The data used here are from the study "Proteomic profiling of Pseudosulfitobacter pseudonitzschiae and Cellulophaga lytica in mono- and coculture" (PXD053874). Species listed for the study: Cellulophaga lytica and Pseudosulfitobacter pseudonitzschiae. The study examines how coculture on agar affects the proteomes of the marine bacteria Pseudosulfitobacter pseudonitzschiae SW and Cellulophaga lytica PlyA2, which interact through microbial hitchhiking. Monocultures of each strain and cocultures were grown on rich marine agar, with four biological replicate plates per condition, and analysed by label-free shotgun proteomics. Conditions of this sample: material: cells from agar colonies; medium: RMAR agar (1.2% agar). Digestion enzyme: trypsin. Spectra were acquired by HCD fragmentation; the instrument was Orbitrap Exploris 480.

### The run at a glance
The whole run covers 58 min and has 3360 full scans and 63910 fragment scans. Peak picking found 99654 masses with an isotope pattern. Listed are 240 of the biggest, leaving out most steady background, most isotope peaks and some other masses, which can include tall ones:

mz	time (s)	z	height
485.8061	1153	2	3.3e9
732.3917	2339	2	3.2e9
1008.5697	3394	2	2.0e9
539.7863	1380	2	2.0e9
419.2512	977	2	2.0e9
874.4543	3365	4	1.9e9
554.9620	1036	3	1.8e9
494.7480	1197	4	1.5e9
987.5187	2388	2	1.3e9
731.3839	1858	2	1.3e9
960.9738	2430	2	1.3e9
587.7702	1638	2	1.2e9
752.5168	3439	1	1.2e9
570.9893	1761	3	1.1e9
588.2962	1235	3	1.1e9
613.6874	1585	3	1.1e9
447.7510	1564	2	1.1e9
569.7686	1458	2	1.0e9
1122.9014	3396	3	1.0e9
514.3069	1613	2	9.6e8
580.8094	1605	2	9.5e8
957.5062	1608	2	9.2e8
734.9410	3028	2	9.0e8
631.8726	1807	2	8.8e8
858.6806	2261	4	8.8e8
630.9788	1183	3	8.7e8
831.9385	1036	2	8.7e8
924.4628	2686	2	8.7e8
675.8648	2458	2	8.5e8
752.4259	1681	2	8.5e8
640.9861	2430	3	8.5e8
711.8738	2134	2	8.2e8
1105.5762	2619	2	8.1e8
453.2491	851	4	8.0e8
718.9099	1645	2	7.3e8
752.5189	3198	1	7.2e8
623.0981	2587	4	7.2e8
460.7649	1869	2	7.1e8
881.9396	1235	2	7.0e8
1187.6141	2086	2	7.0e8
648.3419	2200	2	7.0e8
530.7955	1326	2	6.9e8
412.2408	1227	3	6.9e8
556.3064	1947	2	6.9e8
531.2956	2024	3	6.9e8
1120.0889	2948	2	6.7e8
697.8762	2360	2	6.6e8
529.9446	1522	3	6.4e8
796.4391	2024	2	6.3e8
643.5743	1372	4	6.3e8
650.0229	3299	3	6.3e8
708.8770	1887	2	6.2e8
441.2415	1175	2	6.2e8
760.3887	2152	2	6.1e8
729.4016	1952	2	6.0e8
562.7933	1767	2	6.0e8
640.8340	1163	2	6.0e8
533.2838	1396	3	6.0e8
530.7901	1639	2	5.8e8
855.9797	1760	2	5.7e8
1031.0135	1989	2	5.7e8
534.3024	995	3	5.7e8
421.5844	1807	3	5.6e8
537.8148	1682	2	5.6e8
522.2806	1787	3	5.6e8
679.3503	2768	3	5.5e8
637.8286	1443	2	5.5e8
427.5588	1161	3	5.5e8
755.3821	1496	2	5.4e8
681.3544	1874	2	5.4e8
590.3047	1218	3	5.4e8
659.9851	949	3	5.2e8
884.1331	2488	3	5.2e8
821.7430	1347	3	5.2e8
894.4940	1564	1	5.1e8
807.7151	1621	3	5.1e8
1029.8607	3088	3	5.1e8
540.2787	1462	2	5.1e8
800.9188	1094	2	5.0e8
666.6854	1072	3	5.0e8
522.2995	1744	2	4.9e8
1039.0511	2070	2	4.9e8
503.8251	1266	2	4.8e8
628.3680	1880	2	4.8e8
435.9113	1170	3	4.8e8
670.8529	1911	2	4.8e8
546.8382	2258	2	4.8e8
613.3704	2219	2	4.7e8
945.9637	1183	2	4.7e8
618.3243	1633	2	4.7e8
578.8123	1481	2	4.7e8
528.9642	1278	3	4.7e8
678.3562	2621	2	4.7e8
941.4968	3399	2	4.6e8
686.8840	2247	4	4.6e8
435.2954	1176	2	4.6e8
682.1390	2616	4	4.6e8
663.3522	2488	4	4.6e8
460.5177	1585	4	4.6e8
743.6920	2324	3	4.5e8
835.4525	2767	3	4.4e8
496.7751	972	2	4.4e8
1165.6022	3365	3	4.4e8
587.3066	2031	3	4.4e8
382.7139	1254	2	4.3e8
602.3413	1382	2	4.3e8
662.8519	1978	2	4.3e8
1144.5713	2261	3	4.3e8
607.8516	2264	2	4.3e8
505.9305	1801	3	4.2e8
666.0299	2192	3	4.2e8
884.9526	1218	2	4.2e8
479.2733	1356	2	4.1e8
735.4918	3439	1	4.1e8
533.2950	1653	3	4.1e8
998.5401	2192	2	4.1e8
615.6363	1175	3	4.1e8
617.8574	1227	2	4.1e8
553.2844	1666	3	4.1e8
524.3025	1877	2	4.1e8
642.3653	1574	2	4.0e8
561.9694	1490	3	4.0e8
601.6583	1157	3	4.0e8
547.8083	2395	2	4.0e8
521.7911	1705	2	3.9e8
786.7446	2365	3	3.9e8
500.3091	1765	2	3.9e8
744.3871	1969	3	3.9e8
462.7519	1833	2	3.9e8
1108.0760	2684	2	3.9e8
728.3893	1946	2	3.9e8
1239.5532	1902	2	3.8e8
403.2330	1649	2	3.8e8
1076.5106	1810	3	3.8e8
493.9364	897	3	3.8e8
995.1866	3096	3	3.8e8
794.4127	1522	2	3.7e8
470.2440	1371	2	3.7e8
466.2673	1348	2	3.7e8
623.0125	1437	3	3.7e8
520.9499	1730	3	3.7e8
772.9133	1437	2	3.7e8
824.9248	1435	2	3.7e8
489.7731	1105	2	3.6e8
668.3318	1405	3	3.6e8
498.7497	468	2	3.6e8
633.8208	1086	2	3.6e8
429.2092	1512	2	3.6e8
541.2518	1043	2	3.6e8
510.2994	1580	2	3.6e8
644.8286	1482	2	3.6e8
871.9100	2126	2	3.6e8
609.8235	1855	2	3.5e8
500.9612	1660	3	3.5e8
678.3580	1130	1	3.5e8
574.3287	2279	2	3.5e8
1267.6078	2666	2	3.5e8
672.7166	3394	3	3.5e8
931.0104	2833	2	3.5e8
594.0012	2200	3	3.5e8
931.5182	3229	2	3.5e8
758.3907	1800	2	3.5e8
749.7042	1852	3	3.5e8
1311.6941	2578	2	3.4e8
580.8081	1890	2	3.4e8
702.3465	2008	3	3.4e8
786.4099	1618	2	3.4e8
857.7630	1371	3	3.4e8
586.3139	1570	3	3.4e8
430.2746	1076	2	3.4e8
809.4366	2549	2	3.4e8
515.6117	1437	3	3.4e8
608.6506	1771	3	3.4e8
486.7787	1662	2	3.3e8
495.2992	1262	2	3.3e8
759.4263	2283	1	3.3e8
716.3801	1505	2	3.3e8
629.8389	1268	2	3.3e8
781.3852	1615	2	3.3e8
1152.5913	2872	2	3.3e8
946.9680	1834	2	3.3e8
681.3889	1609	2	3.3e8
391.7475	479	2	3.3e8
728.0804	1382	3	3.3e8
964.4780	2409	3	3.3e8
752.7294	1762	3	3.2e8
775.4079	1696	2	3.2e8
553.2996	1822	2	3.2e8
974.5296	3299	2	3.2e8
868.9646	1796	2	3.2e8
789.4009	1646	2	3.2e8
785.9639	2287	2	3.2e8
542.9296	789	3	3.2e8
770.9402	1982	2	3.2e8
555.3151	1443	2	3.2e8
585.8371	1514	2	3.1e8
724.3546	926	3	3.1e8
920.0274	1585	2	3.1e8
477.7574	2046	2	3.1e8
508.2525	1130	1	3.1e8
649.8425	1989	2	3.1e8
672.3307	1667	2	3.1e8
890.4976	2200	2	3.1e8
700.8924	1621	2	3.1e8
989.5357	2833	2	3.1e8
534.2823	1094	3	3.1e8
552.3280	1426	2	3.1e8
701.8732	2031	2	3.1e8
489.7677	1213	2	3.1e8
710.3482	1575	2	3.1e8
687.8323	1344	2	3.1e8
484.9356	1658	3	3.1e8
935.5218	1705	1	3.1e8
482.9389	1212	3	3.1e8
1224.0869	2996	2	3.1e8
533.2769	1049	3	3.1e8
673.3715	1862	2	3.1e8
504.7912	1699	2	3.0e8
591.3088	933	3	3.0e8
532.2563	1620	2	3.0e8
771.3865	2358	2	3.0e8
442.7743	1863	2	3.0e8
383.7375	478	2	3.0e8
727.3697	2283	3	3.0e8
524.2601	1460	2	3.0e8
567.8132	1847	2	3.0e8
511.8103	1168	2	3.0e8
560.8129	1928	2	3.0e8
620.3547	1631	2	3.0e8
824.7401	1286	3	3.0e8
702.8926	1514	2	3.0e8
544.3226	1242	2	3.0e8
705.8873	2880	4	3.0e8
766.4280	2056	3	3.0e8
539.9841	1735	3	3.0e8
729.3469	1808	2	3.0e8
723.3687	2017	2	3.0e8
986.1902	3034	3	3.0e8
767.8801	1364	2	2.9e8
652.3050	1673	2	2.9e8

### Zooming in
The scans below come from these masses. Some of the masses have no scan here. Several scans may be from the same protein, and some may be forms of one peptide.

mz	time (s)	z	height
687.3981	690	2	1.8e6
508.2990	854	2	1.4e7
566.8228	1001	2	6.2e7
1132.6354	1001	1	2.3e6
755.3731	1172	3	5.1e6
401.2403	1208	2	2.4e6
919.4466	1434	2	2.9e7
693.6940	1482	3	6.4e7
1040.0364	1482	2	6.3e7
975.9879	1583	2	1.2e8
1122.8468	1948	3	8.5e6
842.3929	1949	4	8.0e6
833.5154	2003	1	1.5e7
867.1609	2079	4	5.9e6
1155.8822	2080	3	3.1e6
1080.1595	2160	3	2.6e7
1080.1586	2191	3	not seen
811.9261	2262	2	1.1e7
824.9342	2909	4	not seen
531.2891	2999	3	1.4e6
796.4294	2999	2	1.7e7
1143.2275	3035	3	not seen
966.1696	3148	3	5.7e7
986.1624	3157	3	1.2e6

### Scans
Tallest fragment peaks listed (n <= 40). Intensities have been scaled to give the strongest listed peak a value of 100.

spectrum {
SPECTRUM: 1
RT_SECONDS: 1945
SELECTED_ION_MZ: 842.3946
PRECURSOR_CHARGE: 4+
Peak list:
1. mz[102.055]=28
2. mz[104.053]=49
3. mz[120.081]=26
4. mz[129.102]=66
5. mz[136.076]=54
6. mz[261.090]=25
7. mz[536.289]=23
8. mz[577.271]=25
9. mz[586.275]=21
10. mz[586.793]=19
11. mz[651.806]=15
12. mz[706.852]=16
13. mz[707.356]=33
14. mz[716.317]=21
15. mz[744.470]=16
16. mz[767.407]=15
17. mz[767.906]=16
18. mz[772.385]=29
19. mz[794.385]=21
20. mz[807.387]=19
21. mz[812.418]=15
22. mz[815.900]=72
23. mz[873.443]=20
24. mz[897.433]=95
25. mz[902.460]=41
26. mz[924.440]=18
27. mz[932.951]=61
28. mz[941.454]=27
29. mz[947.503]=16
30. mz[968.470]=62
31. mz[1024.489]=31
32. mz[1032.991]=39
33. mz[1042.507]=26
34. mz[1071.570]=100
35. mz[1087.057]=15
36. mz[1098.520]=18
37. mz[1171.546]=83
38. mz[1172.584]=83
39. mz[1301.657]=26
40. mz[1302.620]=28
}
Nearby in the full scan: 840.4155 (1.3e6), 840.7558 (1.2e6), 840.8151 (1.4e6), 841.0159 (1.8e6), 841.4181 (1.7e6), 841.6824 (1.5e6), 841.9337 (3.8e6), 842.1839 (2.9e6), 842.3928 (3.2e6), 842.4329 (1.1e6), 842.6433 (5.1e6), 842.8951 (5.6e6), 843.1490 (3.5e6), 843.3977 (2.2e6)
Peak labels: 744.470 = y6, 1071.570 = y9 +PDD, 536.289 = y9++, 1301.657 = y11 +ET, 772.385 = y13++ +NQ, 815.900 = y14++ +S, 897.433 = y15++ +Y, 932.951 = y16++ +A, 968.470 = y17++ +A, 1032.991 = y18++ +E, 1098.520 = y19++ +M, 707.356 = b6, 794.385 = b7 +S, 941.454 = b8 +F, 1042.507 = b9 +T, 1171.546 = b10 +E, 586.275 = b10++, 716.317 = b12++ +ME, 129.102 = y1-H2O, 706.852 = y12-NH3++, 807.387 = y14-NH3++, 1024.489 = b9-H2O, 577.271 = b10-H2O++, 261.090 = int(EM), 102.055 = E immonium, 104.053 = M immonium, 120.081 = F immonium, 136.076 = Y immonium
Candidate peptides:
1. KLGYNMSFTEMEAAYSNQETPDDVKEQLK - almost certain, 99%
Protein: Biopolymer transport protein ExbD/TolR (Celly_1828, F0RC17)

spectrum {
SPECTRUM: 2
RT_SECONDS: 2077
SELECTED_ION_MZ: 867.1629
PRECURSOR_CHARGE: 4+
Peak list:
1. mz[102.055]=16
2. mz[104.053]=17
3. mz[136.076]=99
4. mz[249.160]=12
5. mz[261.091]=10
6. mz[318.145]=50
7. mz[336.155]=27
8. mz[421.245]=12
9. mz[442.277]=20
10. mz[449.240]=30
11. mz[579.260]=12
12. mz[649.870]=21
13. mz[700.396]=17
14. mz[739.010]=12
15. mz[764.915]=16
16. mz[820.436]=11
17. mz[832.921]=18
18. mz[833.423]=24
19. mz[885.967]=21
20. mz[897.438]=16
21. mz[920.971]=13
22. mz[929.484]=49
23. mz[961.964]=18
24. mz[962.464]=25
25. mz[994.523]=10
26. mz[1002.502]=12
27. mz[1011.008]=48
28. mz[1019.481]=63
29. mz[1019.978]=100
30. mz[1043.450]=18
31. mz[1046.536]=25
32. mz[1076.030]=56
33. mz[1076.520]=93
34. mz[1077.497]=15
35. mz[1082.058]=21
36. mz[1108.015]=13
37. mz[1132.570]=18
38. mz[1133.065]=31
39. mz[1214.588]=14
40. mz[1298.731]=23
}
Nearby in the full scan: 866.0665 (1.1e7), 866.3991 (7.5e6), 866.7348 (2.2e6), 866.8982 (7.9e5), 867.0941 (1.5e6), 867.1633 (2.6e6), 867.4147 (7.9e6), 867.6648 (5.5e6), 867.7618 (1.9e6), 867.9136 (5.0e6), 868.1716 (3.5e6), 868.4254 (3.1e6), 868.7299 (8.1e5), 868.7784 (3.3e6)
Peak labels: 1298.731 = y11, 649.870 = y11++, 700.396 = y12++ +T, 764.915 = y13++ +E, 885.967 = y15++ +NQ, 929.484 = y16++ +S, 1011.008 = y17++ +Y, 1046.536 = y18++ +A, 1082.058 = y19++ +A, 579.260 = b5, 1043.450 = b9, 820.436 = y14-NH3++, 920.971 = y16-NH3++, 1002.502 = y17-NH3++, 102.055 = E immonium, 104.053 = M immonium, 136.076 = Y immonium
Candidate peptides:
1. LGYNMSFTEMEAAYSNQETPDDVKEQLKVK - highly likely, 90%
Protein: Biopolymer transport protein ExbD/TolR (Celly_1828, F0RC17)
Another precursor seems to contribute: ATYLIDEEGTVFHEGINHMPLGR [z=3] - 336.155 = b3, 442.277 = y4, 449.240 = b4, 994.523 = y9

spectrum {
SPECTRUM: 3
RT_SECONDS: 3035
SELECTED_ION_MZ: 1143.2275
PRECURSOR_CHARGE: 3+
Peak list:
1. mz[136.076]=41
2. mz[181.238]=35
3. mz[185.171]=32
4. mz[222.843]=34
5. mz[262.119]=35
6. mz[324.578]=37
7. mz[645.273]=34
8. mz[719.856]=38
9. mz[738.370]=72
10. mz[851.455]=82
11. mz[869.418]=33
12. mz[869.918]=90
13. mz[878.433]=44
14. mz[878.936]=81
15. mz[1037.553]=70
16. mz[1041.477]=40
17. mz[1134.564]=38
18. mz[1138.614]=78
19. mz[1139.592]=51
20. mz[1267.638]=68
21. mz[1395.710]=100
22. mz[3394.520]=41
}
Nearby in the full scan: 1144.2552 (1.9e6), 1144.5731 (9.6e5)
Peak labels: 738.370 = y6, 851.455 = y7 +L, 1037.553 = y9 +SV, 1138.614 = y10 +T, 1267.638 = y11 +E, 1395.710 = y12 +Q, 869.918 = b15-H2O++, 262.119 = int(NF), 136.076 = Y immonium
Candidate peptides:
1. ELHPTFLQNFN[Deamidated]NTQAYLQETSVLAEDYIK - less likely, 15%
2. ELHPTFLQNFNN[Deamidated]TQAYLQETSVLAEDYIK - less likely, 15%
3. ELHPTFLQN[Deamidated]FNNTQAYLQETSVLAEDYIK - less likely, 15%
4. ELHPTFLQNFNNTQAYLQETSVLAEDYIK as its M+1 isotope - less likely, 5%
5. another sequence or form - about even, 50%
Deamidation and a 13C precursor both add about 1 Da.
Protein: tRNA(Ile)-lysidine synthase (tilS, F0RCV2), if the peptide is right

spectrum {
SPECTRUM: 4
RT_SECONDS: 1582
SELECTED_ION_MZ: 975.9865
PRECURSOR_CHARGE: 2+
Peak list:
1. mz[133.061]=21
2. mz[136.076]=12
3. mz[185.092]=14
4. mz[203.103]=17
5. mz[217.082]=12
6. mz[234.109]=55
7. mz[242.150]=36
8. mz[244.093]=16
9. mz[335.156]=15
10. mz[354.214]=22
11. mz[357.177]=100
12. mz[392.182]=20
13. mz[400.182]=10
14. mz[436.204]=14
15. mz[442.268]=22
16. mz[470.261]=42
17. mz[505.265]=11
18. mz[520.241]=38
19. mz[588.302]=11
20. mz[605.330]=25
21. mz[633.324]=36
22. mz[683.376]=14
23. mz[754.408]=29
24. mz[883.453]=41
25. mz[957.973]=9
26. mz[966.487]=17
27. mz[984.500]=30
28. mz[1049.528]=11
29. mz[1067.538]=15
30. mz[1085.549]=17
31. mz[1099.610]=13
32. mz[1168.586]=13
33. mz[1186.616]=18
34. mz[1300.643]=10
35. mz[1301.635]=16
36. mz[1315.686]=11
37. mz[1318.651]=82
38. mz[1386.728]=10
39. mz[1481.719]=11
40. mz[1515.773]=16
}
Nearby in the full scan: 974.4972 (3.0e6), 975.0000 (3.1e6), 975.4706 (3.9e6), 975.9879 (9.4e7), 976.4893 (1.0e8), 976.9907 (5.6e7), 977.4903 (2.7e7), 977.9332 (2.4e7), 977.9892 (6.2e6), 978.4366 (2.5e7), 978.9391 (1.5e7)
Peak labels: 133.061 = y1 +N, 234.109 = y2 +T, 335.156 = y3 +T, 436.204 = y4 +T, 1318.651 = y12, 1481.719 = y13 +Y, 242.150 = b2 +IQ, 357.177 = b3 +D, 470.261 = b4 +L, 633.324 = b5 +Y, 1099.610 = b9, 1315.686 = b11 +SE, 1386.728 = b12 +A, 1515.773 = b13 +E, 217.082 = y2-NH3, 1300.643 = y12-H2O, 442.268 = a4, 605.330 = a5, 185.092 = int(TT-H2O), 203.103 = int(TT), 244.093 = int(QD), 354.214 = int(PQK), 392.182 = int(DLY), 520.241 = int(QDLY), 683.376 = int(PQKLSE), 136.076 = Y immonium
Candidate peptides:
1. IQDLYPQKLSEAETTTN - almost certain, 99%
Protein: Biopolymer transport protein ExbD/TolR (Celly_1828, F0RC17)

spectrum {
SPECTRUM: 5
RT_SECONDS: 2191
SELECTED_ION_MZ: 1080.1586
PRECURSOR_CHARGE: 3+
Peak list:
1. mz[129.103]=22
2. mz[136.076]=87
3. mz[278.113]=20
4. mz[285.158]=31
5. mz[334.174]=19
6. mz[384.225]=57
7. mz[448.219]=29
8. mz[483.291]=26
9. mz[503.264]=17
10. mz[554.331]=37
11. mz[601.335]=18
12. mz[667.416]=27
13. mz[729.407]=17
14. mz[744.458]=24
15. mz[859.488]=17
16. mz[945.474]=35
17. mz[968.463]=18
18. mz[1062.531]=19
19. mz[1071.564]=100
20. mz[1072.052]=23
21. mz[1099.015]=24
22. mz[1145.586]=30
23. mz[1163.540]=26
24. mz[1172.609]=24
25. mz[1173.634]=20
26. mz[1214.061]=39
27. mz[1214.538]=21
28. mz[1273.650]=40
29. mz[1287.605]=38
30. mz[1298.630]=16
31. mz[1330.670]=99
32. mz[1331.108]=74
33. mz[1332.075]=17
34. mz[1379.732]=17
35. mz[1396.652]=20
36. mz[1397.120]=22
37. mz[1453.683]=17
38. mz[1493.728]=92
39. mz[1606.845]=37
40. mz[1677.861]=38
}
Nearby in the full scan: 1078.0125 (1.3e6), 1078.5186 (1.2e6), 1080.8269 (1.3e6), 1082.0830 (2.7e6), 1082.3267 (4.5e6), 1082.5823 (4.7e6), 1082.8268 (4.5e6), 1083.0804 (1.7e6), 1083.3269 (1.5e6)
Compared with scan 1, the neutral mass is about 128.10 Da lighter. Recurring here: that scan's y6, y9 and y17++.
Peak labels: 744.458 = y6, 859.488 = y7 +D, 1071.564 = y9 +PD, 1172.609 = y10 +T, 968.463 = y17++, 334.174 = b3 +LGY, 448.219 = b4 +N, 129.103 = y1-H2O, 136.076 = Y immonium
Candidate peptides:
1. LGYNMSFTEMEAAYSNQETPDDVKEQLK - highly likely, 90%
Protein: Biopolymer transport protein ExbD/TolR (Celly_1828, F0RC17)
Another precursor seems to contribute: GLNVVAIYGGASITDQANQIR [z=2] - 384.225 = b4, 483.291 = b5, 554.331 = b6, 601.335 = y5, 945.474 = y8, 1145.586 = y10, 1273.650 = y12, 1330.670 = y13, 1493.728 = y14

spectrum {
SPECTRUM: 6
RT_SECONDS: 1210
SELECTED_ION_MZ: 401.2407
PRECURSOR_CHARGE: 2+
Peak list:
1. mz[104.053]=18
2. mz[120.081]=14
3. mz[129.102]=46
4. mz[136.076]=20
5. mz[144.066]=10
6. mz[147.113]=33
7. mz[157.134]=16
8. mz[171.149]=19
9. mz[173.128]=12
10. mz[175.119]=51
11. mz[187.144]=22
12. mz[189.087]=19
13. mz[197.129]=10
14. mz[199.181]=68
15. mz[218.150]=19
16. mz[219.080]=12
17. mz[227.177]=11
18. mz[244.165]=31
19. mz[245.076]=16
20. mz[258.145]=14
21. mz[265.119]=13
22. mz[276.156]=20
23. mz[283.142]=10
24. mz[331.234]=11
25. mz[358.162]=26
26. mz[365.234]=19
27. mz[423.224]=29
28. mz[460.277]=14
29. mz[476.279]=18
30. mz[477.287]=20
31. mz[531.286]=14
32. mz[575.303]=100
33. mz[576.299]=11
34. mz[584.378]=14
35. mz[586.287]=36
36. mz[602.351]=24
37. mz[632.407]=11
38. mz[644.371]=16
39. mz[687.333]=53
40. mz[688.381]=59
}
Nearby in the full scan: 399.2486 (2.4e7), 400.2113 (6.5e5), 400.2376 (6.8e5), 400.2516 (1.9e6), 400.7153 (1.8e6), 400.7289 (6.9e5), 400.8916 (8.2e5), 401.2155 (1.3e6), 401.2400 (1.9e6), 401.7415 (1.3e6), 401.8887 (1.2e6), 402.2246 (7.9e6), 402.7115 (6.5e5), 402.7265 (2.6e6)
Peak labels: 147.113 = y1 +K, 218.150 = y2 +A, 331.234 = y3 +L, 460.277 = y4 +E, 575.303 = y5 +D, 688.381 = y6 +I, 227.177 = b2 +LI, 129.102 = y1-H2O, 199.181 = a2, 358.162 = int(IDE)
Candidate peptides:
1. LIDELAK - almost certain, 99%
Protein: Uncharacterized conserved protein UCP033199 (Celly_0935, F0RDL8)

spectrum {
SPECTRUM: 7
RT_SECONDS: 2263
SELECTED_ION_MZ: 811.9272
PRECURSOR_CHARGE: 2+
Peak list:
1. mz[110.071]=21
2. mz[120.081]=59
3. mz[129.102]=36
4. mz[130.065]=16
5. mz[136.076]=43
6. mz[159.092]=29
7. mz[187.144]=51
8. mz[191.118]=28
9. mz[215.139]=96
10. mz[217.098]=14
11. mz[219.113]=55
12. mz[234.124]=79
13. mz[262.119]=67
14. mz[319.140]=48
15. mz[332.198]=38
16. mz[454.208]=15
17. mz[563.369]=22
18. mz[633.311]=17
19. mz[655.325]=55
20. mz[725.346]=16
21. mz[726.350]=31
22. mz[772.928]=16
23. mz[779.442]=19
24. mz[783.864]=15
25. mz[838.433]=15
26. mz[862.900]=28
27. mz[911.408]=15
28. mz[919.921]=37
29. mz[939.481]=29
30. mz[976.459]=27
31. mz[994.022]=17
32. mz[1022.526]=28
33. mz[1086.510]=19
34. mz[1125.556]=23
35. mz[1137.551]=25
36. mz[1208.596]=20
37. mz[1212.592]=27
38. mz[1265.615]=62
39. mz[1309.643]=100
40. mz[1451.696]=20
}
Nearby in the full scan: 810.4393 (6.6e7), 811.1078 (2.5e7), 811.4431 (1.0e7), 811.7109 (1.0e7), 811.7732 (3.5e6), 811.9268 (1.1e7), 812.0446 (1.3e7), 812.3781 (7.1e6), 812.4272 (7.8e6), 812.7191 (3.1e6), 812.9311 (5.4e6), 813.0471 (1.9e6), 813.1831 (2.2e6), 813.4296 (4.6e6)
Peak labels: 725.346 = y6, 838.433 = y7 +L, 939.481 = y8 +T, 1125.556 = y9 +W, 1212.592 = y10 +S, 1309.643 = y11 +P, 655.325 = y11++, 215.139 = b2 +TL, 129.102 = y1-H2O, 187.144 = a2, 120.081 = F immonium, 159.092 = W immonium
Candidate peptides:
1. TLVPSWTLNESTFK - almost certain, 99%
Protein: Anti-FecI sigma factor, FecR (Celly_2182, F0RF28)

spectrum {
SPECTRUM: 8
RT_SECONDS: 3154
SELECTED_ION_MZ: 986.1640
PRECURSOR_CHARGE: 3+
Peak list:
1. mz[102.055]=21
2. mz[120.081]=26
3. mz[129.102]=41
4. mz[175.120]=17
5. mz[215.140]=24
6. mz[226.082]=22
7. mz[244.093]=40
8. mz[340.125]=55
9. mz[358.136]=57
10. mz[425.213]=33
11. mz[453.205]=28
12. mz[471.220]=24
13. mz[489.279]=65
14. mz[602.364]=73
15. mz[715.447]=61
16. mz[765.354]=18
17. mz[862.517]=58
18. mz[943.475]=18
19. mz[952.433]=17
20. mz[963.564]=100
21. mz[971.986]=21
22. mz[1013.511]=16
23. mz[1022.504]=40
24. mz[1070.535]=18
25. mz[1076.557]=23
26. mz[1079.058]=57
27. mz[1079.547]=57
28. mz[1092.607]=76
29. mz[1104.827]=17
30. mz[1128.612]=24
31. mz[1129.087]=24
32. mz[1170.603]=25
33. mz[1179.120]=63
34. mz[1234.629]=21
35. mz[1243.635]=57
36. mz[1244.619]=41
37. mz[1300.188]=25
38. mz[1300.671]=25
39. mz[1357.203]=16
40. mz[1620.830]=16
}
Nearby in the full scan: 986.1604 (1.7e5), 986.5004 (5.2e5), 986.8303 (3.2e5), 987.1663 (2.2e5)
Peak labels: 175.120 = y1 +R, 489.279 = y4 +NLS, 602.364 = y5 +I, 715.447 = y6 +L, 862.517 = y7 +F, 963.564 = y8 +T, 1092.607 = y9 +E, 1620.830 = y14, 943.475 = y16++ +HQ, 971.986 = y17++ +G, 1022.504 = y18++ +T, 1079.058 = y19++ +L, 1179.120 = y21++ +TV, 1243.635 = y22++ +E, 1300.188 = y23++ +L, 1357.203 = y24++ +N, 244.093 = b2 +EN, 358.136 = b3 +N, 471.220 = b4 +L, 1013.511 = y18-H2O++, 1070.535 = y19-NH3++, 1170.603 = y21-NH3++, 1234.629 = y22-H2O++, 226.082 = b2-H2O, 340.125 = b3-H2O, 453.205 = b4-H2O, 102.055 = a1, 215.140 = int(LT), 120.081 = F immonium
Candidate peptides:
1. ENNLETVLTGHQADDNLETFLINLSR - almost certain, 99%
Protein: tRNA(Ile)-lysidine synthase (tilS, F0RCV2)

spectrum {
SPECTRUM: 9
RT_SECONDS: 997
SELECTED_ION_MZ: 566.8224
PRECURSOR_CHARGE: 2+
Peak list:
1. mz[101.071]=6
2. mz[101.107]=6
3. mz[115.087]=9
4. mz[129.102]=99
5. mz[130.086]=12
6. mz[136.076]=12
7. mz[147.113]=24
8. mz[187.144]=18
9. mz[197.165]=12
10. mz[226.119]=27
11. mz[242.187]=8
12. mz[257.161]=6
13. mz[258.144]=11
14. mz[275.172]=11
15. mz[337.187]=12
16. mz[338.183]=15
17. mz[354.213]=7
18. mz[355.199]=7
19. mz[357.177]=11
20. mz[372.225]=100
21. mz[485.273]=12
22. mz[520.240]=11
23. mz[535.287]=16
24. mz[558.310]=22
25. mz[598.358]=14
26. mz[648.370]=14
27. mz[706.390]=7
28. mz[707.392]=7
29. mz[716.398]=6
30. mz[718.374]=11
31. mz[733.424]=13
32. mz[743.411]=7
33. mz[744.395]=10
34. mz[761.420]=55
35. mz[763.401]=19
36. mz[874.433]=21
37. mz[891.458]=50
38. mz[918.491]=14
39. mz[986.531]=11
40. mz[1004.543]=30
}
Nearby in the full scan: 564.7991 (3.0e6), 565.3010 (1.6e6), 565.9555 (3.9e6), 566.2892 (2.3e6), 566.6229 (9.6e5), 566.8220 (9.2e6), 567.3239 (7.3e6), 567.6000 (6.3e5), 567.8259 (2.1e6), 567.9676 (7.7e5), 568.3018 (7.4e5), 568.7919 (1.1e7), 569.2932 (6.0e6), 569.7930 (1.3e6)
Peak labels: 147.113 = y1 +K, 275.172 = y2 +Q, 372.225 = y3 +P, 535.287 = y4 +Y, 648.370 = y5 +L, 763.401 = y6 +D, 891.458 = y7 +Q, 1004.543 = y8 +I, 242.187 = b2 +KI, 485.273 = b4 +QD, 598.358 = b5 +L, 761.420 = b6 +Y, 986.531 = b8 +PQ, 129.102 = y1-H2O, 130.086 = y1-NH3, 257.161 = y2-H2O, 258.144 = y2-NH3, 354.213 = y3-H2O, 355.199 = y3-NH3, 874.433 = y7-NH3, 743.411 = b6-H2O, 744.395 = b6-NH3, 101.107 = a1, 733.424 = a6, 558.310 = parent-NH3++, 226.119 = int(PQ), 357.177 = int(IQD), 520.240 = int(QDLY), 101.071 = Q immonium, 136.076 = Y immonium
Candidate peptides:
1. KIQDLYPQK - almost certain, 99%
Protein: Biopolymer transport protein ExbD/TolR (Celly_1828, F0RC17)

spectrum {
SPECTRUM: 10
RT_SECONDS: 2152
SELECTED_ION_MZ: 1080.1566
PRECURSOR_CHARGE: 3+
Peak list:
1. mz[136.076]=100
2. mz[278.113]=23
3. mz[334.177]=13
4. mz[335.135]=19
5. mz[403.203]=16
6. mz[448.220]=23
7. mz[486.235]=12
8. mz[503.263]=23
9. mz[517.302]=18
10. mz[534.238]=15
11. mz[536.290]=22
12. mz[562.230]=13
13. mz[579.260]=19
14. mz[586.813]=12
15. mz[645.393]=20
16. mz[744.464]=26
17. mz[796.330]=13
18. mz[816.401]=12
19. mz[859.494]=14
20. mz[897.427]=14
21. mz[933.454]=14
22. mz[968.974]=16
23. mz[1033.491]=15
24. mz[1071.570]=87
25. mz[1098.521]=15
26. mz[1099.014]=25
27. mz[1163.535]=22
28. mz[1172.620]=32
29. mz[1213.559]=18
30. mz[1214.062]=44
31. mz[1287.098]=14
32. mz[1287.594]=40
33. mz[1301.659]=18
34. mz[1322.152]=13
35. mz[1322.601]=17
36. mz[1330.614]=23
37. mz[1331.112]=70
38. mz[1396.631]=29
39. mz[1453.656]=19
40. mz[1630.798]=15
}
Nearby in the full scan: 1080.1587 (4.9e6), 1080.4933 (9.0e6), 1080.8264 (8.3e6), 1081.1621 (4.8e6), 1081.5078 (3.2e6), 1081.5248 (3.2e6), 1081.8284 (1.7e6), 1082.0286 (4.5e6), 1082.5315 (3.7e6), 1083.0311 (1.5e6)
The same precursor as scan 5. The peaks in common include that scan's b3, b4, y6, y7, y9 and y10.
Peak labels: 517.302 = y4, 645.393 = y5 +K, 744.464 = y6 +V, 859.494 = y7 +D, 1071.570 = y9 +PD, 536.290 = y9++, 1172.620 = y10 +T, 586.813 = y10++, 1301.659 = y11 +E, 1630.798 = y14 +SNQ, 897.427 = y15++ +Y, 1098.521 = y19++, 1213.559 = y21++ +TE, 1287.098 = y22++ +F, 1330.614 = y23++ +S, 334.177 = b3 +LGY, 448.220 = b4 +N, 579.260 = b5 +M, 562.230 = b5-NH3, 796.330 = b7-NH3, 278.113 = int(YN), 335.135 = int(GYN), 136.076 = Y immonium, 1099.014 = y19++ iso1, 1214.062 = y21++ iso1, 1287.594 = y22++ iso1, 1331.112 = y23++ iso1
Candidate peptides:
1. LGYNMSFTEMEAAYSNQETPDDVKEQLK - almost certain, 99%
Protein: Biopolymer transport protein ExbD/TolR (Celly_1828, F0RC17)

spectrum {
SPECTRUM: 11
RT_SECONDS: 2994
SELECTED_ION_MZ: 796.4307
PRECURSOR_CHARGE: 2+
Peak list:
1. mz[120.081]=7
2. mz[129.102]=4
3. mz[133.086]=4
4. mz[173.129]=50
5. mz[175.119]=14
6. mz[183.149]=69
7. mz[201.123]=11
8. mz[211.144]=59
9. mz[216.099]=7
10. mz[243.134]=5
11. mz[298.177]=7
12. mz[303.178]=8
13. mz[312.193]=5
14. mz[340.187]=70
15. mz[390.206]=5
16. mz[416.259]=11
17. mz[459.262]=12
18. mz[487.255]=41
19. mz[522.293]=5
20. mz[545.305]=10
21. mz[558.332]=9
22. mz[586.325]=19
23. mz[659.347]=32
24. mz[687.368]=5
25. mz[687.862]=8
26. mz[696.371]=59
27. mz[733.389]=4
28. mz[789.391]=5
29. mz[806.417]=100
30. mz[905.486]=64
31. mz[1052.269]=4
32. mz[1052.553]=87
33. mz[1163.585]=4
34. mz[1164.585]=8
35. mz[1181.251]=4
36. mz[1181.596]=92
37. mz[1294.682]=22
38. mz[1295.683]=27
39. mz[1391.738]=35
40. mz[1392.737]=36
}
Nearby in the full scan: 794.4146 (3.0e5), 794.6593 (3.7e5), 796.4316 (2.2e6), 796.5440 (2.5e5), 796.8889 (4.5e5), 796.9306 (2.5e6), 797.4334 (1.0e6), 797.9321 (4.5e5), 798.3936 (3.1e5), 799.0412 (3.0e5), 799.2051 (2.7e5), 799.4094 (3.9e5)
Peak labels: 175.119 = y1 +R, 303.178 = y2 +Q, 416.259 = y3 +L, 545.305 = y4 +E, 659.347 = y5 +N, 806.417 = y6 +F, 905.486 = y7 +V, 1052.553 = y8 +F, 1181.596 = y9 +E, 1294.682 = y10 +L, 1391.738 = y11 +P, 696.371 = y11++, 201.123 = b2 +SI, 298.177 = b3 +P, 687.368 = b6 +LEF, 789.391 = y6-NH3, 1163.585 = y9-H2O, 687.862 = y11-NH3++, 522.293 = b5-H2O, 173.129 = a2, 183.149 = int(IP-CO), 211.144 = int(IP), 243.134 = int(LE), 340.187 = int(PLE), 390.206 = int(LEF), 487.255 = int(PLEF), 586.325 = int(PLEFV), 733.389 = int(PLEFVF), 120.081 = F immonium, 1295.683 = y10 iso1, 1392.737 = y11 iso1
Candidate peptides:
1. SIPLEFVFNELQR - almost certain, 99%
Protein: Anti-FecI sigma factor, FecR (Celly_2182, F0RF28)

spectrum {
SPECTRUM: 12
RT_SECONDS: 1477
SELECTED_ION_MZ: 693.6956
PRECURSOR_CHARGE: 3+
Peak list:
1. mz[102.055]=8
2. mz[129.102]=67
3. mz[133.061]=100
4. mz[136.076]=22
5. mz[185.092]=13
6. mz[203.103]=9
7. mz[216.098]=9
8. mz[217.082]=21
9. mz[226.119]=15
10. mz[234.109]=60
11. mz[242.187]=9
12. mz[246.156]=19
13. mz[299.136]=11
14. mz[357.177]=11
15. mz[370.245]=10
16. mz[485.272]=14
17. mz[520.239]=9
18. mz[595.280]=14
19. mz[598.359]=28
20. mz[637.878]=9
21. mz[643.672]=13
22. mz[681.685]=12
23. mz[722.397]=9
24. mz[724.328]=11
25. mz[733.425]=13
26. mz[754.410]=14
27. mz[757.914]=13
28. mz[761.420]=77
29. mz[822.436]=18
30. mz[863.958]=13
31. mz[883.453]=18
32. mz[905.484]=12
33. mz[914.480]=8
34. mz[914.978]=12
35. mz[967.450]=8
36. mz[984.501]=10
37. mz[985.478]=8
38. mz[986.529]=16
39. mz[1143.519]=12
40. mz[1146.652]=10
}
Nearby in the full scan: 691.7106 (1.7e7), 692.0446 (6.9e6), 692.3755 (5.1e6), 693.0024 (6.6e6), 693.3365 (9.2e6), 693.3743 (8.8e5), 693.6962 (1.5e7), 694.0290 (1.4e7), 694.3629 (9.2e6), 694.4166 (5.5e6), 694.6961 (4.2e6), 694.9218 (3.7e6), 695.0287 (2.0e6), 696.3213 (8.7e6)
Compared with scan 4, this peptide measures about 128.11 Da heavier. Shared peaks include scan 4's y1 and y2. Moved by the same mass: that scan's b3 to 485.272 (b4 here), b4 to 598.359 (b5 here), b5 to 761.420 (b6 here).
Peak labels: 133.061 = y1 +N, 234.109 = y2 +T, 242.187 = b2 +KI, 370.245 = b3 +Q, 485.272 = b4 +D, 598.359 = b5 +L, 761.420 = b6 +Y, 986.529 = b8 +PQ, 722.397 = b12++, 757.914 = b13++ +A, 822.436 = b14++ +E, 216.098 = y2-H2O, 217.082 = y2-NH3, 863.958 = b15-H2O++, 914.480 = b16-H2O++, 914.978 = b16-NH3++, 733.425 = a6, 185.092 = int(TT-H2O), 203.103 = int(TT), 226.119 = int(PQ), 357.177 = int(IQD), 520.239 = int(QDLY), 102.055 = E immonium, 136.076 = Y immonium
Candidate peptides:
1. KIQDLYPQKLSEAETTTN - almost certain, 99%
Protein: Biopolymer transport protein ExbD/TolR (Celly_1828, F0RC17)

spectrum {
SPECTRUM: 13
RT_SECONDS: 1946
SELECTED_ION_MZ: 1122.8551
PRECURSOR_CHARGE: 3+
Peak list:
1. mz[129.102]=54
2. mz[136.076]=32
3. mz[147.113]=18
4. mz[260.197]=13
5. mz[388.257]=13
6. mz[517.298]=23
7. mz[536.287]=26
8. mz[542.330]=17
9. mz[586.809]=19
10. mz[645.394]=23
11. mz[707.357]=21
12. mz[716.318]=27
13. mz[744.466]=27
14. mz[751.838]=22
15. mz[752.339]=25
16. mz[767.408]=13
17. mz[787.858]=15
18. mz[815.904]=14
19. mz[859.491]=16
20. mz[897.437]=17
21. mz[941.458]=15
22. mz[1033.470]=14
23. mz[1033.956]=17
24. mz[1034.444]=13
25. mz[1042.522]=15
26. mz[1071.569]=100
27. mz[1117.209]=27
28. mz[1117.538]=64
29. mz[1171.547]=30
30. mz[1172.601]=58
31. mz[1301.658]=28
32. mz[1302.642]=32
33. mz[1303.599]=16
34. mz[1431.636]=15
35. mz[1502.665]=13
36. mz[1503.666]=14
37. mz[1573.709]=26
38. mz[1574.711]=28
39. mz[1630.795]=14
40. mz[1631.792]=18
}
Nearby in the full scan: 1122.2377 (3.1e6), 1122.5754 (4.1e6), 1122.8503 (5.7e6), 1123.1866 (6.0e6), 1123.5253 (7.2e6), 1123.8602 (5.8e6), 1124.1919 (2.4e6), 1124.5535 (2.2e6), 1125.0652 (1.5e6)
The same neutral mass as scan 1, in a different charge state and at about the same time. The peaks in common include that scan's b10, b12++, y6, y9, y9++, y11, y14++ and y15++.
Peak labels: 147.113 = y1 +K, 260.197 = y2 +L, 388.257 = y3 +Q, 517.298 = y4 +E, 645.394 = y5 +K, 744.466 = y6 +V, 859.491 = y7 +D, 1071.569 = y9 +PD, 536.287 = y9++, 586.809 = y10++ +T, 1301.658 = y11 +E, 1630.795 = y14 +SNQ, 815.904 = y14++, 897.437 = y15++ +Y, 707.357 = b6, 941.458 = b8 +SF, 1171.547 = b10 +TE, 1431.636 = b12 +ME, 716.318 = b12++, 1502.665 = b13 +A, 751.838 = b13++, 1573.709 = b14 +A, 129.102 = y1-H2O, 136.076 = Y immonium, 752.339 = b13++ iso1, 1503.666 = b13 iso1, 1574.711 = b14 iso1, 1631.792 = y14 iso1
Candidate peptides:
1. KLGYNMSFTEMEAAYSNQETPDDVKEQLK - almost certain, 99%
Protein: Biopolymer transport protein ExbD/TolR (Celly_1828, F0RC17)

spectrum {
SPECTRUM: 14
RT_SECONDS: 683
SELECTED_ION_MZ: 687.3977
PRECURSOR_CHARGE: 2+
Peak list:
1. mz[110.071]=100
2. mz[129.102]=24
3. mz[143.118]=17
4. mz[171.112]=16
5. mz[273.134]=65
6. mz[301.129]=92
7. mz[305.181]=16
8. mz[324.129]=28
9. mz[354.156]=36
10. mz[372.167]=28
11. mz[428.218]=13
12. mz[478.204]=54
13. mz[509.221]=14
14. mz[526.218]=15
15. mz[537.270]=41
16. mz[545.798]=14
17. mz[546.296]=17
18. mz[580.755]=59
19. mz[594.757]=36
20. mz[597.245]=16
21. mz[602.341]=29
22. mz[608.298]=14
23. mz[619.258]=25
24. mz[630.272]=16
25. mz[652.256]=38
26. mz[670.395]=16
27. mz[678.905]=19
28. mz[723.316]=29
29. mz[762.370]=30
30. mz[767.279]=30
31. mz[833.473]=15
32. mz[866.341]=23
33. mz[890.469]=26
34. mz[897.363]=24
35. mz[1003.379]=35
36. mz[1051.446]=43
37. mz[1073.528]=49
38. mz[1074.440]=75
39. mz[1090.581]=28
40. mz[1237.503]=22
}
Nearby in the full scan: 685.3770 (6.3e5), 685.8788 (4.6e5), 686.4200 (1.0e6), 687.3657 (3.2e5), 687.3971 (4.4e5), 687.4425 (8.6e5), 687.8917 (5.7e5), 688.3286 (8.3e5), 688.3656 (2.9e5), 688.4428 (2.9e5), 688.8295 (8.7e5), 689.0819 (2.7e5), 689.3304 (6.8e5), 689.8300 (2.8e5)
Peak labels: 762.370 = y6, 890.469 = y7 +K, 1090.581 = y9 +SL, 545.798 = y9++, 602.341 = y10++ +I, 171.112 = b2 +AV, 129.102 = y1-H2O, 143.118 = a2, 546.296 = y9++ iso1
Candidate peptides:
1. AVISLKNDRETK - highly likely, 90%
Protein: Biopolymer transport protein ExbD/TolR (Celly_1828, F0RC17)

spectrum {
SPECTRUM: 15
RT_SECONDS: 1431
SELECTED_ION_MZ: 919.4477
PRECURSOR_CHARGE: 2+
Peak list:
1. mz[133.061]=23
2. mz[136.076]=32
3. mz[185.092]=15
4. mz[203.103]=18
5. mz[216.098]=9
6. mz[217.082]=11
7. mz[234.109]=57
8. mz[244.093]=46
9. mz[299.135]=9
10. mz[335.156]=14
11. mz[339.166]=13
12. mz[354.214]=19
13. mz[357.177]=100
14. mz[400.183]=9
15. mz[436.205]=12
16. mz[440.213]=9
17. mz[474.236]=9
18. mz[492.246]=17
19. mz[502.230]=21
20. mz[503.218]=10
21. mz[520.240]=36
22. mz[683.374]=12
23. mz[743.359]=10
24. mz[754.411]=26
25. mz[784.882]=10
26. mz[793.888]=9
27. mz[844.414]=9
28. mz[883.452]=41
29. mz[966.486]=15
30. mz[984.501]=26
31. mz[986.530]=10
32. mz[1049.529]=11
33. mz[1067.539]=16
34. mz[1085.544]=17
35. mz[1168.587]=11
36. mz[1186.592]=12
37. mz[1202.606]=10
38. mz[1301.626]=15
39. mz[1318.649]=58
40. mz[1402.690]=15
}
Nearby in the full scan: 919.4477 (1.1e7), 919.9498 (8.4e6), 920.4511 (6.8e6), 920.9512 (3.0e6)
Relative to scan 4, this peptide measures about 113.08 Da lighter. The peaks in common include scan 4's y1, y2, y3, y4 and y12. Shifted by that mass: that scan's b3 to 244.093 (b2 here), b4 to 357.177 (b3 here), b5 to 520.240 (b4 here), b9 to 986.530 (b8 here), b11 to 1202.606 (b10 here).
Peak labels: 133.061 = y1 +N, 234.109 = y2 +T, 335.156 = y3 +T, 436.205 = y4 +T, 1318.649 = y12, 244.093 = b2 +QD, 357.177 = b3 +L, 520.240 = b4 +Y, 986.530 = b8, 1202.606 = b10 +SE, 1402.690 = b12 +AE, 217.082 = y2-NH3, 1301.626 = y12-NH3, 339.166 = b3-H2O, 502.230 = b4-H2O, 503.218 = b4-NH3, 743.359 = b13-H2O++, 793.888 = b14-H2O++, 844.414 = b15-H2O++, 216.098 = a2, 492.246 = a4, 185.092 = int(TT-H2O), 203.103 = int(TT), 354.214 = int(PQK), 683.374 = int(PQKLSE), 136.076 = Y immonium
Candidate peptides:
1. QDLYPQKLSEAETTTN - almost certain, 99%
Protein: Biopolymer transport protein ExbD/TolR (Celly_1828, F0RC17)

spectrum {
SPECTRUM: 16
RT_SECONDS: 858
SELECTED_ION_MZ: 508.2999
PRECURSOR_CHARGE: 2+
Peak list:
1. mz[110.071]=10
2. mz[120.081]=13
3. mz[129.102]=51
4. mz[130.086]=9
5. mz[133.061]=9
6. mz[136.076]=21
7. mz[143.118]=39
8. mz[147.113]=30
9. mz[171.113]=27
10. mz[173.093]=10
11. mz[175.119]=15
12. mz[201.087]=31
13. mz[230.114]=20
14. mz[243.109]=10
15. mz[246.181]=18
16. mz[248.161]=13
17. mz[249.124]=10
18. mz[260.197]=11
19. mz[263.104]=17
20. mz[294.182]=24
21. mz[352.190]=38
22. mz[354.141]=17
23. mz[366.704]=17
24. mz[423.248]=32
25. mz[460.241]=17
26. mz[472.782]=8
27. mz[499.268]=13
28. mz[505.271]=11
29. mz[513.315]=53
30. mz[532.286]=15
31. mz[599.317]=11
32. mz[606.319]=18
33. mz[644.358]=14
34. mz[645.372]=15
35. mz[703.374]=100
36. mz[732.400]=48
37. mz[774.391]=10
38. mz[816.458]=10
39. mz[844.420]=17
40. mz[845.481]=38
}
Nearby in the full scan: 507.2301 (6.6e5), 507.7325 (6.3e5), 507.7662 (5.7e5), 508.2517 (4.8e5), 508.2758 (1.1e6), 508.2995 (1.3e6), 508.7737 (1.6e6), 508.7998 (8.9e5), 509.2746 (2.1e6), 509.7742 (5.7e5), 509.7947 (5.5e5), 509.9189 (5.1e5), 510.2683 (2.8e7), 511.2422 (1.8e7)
Against scan 14, the neutral mass is about 358.20 Da lighter. The peaks in common include scan 14's b2. Moved by the same mass, divided by the ion's charge: that scan's y7 to 532.286 (y4 here), y9 to 732.400 (y6 here), y9++ to 366.704 (y6++ here), y10++ to 423.248 (y7++ here).
Peak labels: 175.119 = y1 +R, 532.286 = y4 +KND, 645.372 = y5 +L, 732.400 = y6 +S, 366.704 = y6++, 845.481 = y7 +I, 423.248 = y7++, 472.782 = y8++ +V, 171.113 = b2 +AV, 143.118 = a2
Candidate peptides:
1. AVISLKNDR - almost certain, 99%
Protein: Biopolymer transport protein ExbD/TolR (Celly_1828, F0RC17)
Another precursor seems to contribute: AEIPTSGSVR [z=2] - 201.087 = b2, 505.271 = y5, 606.319 = y6, 703.374 = y7, 816.458 = y8

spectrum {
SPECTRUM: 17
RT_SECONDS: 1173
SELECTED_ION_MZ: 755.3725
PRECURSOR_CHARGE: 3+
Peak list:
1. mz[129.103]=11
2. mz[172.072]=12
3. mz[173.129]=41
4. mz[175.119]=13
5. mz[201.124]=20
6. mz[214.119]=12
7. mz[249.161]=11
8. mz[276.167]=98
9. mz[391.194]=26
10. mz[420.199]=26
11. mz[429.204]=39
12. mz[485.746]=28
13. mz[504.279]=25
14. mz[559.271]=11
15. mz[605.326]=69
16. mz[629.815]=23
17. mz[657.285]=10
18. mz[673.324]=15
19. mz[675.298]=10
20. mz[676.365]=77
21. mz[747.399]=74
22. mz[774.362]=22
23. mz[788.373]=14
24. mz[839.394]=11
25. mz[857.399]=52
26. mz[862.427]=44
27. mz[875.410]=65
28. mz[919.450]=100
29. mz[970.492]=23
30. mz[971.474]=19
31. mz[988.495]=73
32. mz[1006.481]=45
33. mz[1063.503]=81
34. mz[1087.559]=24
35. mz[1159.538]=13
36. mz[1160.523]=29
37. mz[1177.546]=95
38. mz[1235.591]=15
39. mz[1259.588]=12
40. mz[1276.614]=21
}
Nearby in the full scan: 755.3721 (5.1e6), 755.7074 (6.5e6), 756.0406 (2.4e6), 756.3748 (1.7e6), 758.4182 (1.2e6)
Peak labels: none made
Candidate peptides: unknown

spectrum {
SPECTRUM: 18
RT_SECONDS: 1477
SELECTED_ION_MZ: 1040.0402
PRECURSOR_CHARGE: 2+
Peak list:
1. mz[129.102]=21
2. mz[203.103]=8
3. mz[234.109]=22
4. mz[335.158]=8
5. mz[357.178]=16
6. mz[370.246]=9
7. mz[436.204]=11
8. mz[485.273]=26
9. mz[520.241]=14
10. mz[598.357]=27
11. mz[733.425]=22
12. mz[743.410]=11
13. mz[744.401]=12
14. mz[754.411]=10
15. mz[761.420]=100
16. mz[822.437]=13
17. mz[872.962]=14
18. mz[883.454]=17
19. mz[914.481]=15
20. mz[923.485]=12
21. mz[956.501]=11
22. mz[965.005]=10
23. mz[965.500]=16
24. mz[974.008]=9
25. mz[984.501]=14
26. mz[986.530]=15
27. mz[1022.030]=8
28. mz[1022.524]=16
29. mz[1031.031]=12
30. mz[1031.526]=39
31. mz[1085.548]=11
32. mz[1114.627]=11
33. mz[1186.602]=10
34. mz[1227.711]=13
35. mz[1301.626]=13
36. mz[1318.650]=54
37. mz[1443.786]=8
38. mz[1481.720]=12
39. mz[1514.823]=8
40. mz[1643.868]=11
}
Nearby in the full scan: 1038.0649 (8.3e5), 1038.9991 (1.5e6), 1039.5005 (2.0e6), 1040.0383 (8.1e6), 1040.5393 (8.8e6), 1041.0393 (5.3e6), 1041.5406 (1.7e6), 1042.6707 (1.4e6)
Same neutral mass as scan 12, at another charge and at about the same time. Recurring here: scan 12's b3, b4, b5, b6, b8, b14++ and y2.
Peak labels: 234.109 = y2 +TN, 335.158 = y3 +T, 436.204 = y4 +T, 1318.650 = y12, 1481.720 = y13 +Y, 370.246 = b3 +KIQ, 485.273 = b4 +D, 598.357 = b5 +L, 761.420 = b6 +Y, 986.530 = b8 +PQ, 1114.627 = b9 +K, 1227.711 = b10 +L, 1443.786 = b12 +SE, 1514.823 = b13 +A, 1643.868 = b14 +E, 822.437 = b14++, 872.962 = b15++ +T, 923.485 = b16++ +T, 974.008 = b17++ +T, 1301.626 = y12-NH3, 743.410 = b6-H2O, 744.401 = b6-NH3, 914.481 = b16-H2O++, 965.005 = b17-H2O++, 965.500 = b17-NH3++, 733.425 = a6, 1031.031 = parent-H2O++, 1031.526 = parent-NH3++, 203.103 = int(TT), 357.178 = int(IQD), 520.241 = int(QDLY)
Candidate peptides:
1. KIQDLYPQKLSEAETTTN - almost certain, 99%
Protein: Biopolymer transport protein ExbD/TolR (Celly_1828, F0RC17)

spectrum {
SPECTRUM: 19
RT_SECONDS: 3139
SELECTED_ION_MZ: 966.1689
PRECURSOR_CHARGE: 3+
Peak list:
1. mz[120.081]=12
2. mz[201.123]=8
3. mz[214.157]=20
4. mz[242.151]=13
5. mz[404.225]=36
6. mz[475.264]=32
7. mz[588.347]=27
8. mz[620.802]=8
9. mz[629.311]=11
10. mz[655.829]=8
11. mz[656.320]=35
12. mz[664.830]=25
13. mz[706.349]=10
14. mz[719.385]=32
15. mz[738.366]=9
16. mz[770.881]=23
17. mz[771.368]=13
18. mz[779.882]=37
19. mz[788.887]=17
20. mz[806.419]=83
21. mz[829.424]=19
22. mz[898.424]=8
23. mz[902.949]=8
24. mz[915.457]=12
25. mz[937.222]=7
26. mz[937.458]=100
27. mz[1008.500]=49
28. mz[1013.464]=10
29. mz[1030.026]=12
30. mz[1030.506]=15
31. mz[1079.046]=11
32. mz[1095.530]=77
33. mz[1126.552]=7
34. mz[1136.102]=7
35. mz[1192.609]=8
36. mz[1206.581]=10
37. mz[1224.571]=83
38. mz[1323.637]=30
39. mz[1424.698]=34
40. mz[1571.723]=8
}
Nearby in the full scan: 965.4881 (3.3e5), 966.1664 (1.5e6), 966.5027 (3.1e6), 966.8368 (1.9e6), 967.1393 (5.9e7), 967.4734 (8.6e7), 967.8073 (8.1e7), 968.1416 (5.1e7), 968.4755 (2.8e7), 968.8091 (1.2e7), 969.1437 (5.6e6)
Peak labels: none made
Candidate peptides: unassigned
Part of the spectrum fits: QIAEDKMVDLNAFTVESAMSMIAGTAR [z=3] - 242.151 = b2, 404.225 = y4, 475.264 = y5, 588.347 = y6, 719.385 = y7, 806.419 = y8, 915.457 = b8, 937.458 = y9, 1008.500 = y10, 1095.530 = y11, 1224.571 = y12, 1323.637 = y13

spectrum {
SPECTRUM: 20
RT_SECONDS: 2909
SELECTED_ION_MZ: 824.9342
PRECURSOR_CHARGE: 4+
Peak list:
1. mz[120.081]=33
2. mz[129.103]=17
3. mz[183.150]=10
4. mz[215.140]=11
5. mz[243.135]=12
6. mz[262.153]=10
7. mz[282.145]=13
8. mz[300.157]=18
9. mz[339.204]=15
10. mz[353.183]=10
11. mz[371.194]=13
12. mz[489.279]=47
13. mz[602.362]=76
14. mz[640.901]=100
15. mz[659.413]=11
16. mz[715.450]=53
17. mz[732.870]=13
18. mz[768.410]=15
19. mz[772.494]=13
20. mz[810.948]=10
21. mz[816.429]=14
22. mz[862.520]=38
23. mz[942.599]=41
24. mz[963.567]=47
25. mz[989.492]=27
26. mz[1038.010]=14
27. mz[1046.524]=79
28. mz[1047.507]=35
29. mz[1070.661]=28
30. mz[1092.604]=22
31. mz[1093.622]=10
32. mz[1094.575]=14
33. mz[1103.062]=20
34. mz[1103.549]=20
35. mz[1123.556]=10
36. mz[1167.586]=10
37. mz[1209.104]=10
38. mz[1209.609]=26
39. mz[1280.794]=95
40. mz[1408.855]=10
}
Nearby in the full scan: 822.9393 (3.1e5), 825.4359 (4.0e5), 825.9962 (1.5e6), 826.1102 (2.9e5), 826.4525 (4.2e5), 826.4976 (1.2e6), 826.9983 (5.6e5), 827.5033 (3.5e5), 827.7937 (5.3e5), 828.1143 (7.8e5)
Relative to scan 8, the neutral mass is about 340.24 Da heavier. Shared peaks include that scan's y4, y5, y6, y7, y8 and y9.
Peak labels: 262.153 = y2 +SR, 489.279 = y4 +NL, 602.362 = y5 +I, 715.450 = y6 +L, 862.520 = y7 +F, 963.567 = y8 +T, 1092.604 = y9 +E, 989.492 = b18++, 1046.524 = b19++ +N, 1103.062 = b20++ +L, 1167.586 = b21++ +E, 1038.010 = b19-NH3++, 1209.104 = b22-H2O++, 1209.609 = b22-NH3++, 215.140 = int(LT), 243.135 = int(LE), 120.081 = F immonium
Candidate peptides:
1. LVKENNLETVLTGHQADDNLETFLINLSR - highly likely, 90%
Protein: tRNA(Ile)-lysidine synthase (tilS, F0RCV2)

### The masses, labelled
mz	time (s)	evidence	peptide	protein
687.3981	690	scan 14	AVISLKNDRETK	Biopolymer transport protein ExbD/TolR (F0RC17)
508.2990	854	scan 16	AVISLKNDR	Biopolymer transport protein ExbD/TolR (F0RC17)
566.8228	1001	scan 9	KIQDLYPQK	Biopolymer transport protein ExbD/TolR (F0RC17)
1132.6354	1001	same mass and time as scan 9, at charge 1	KIQDLYPQK	Biopolymer transport protein ExbD/TolR (F0RC17)
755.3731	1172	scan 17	unlabelled	-
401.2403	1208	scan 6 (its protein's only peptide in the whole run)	LIDELAK	Uncharacterized conserved protein UCP033199 (F0RDL8) (rests on one peptide)
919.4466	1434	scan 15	QDLYPQKLSEAETTTN	Biopolymer transport protein ExbD/TolR (F0RC17)
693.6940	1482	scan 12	KIQDLYPQKLSEAETTTN	Biopolymer transport protein ExbD/TolR (F0RC17)
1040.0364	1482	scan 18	KIQDLYPQKLSEAETTTN	Biopolymer transport protein ExbD/TolR (F0RC17)
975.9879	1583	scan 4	IQDLYPQKLSEAETTTN	Biopolymer transport protein ExbD/TolR (F0RC17)
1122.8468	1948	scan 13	KLGYNMSFTEMEAAYSNQETPDDVKEQLK	Biopolymer transport protein ExbD/TolR (F0RC17)
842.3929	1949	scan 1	KLGYNMSFTEMEAAYSNQETPDDVKEQLK	Biopolymer transport protein ExbD/TolR (F0RC17)
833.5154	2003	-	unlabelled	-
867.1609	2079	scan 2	LGYNMSFTEMEAAYSNQETPDDVKEQLKVK	Biopolymer transport protein ExbD/TolR (F0RC17)
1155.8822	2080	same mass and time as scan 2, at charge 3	LGYNMSFTEMEAAYSNQETPDDVKEQLKVK	Biopolymer transport protein ExbD/TolR (F0RC17)
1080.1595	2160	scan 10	LGYNMSFTEMEAAYSNQETPDDVKEQLK	Biopolymer transport protein ExbD/TolR (F0RC17)
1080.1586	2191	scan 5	LGYNMSFTEMEAAYSNQETPDDVKEQLK	Biopolymer transport protein ExbD/TolR (F0RC17)
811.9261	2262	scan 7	TLVPSWTLNESTFK	Anti-FecI sigma factor, FecR (F0RF28)
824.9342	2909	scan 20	LVKENNLETVLTGHQADDNLETFLINLSR	tilS
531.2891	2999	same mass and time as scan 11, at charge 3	SIPLEFVFNELQR	Anti-FecI sigma factor, FecR (F0RF28)
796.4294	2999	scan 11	SIPLEFVFNELQR	Anti-FecI sigma factor, FecR (F0RF28)
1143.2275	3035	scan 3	ELHPTFLQNFN[Deamidated]NTQAYLQETSVLAEDYIK (only a guess)	tilS, if the peptide is right
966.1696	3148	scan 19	unlabelled	-
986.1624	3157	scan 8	ENNLETVLTGHQADDNLETFLINLSR	tilS

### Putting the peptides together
- Scans 1, 2, 4, 5, 9, 10, 12, 13, 14, 15, 16 and 18: 9 peptides of Biopolymer transport protein ExbD/TolR (Celly_1828, F0RC17). These scans cover residues 122-133, 158-188 and 191-208 of its 208 residues.
- Scans 7 and 11: 2 peptides of Anti-FecI sigma factor, FecR (Celly_2182, F0RF28). These scans cover residues 222-248 of its 302 residues.
- Scans 8 and 20: 2 peptides of tRNA(Ile)-lysidine synthase (tilS, F0RCV2). These scans cover residues 110-138 of its 434 residues. Scan 3 may belong here too.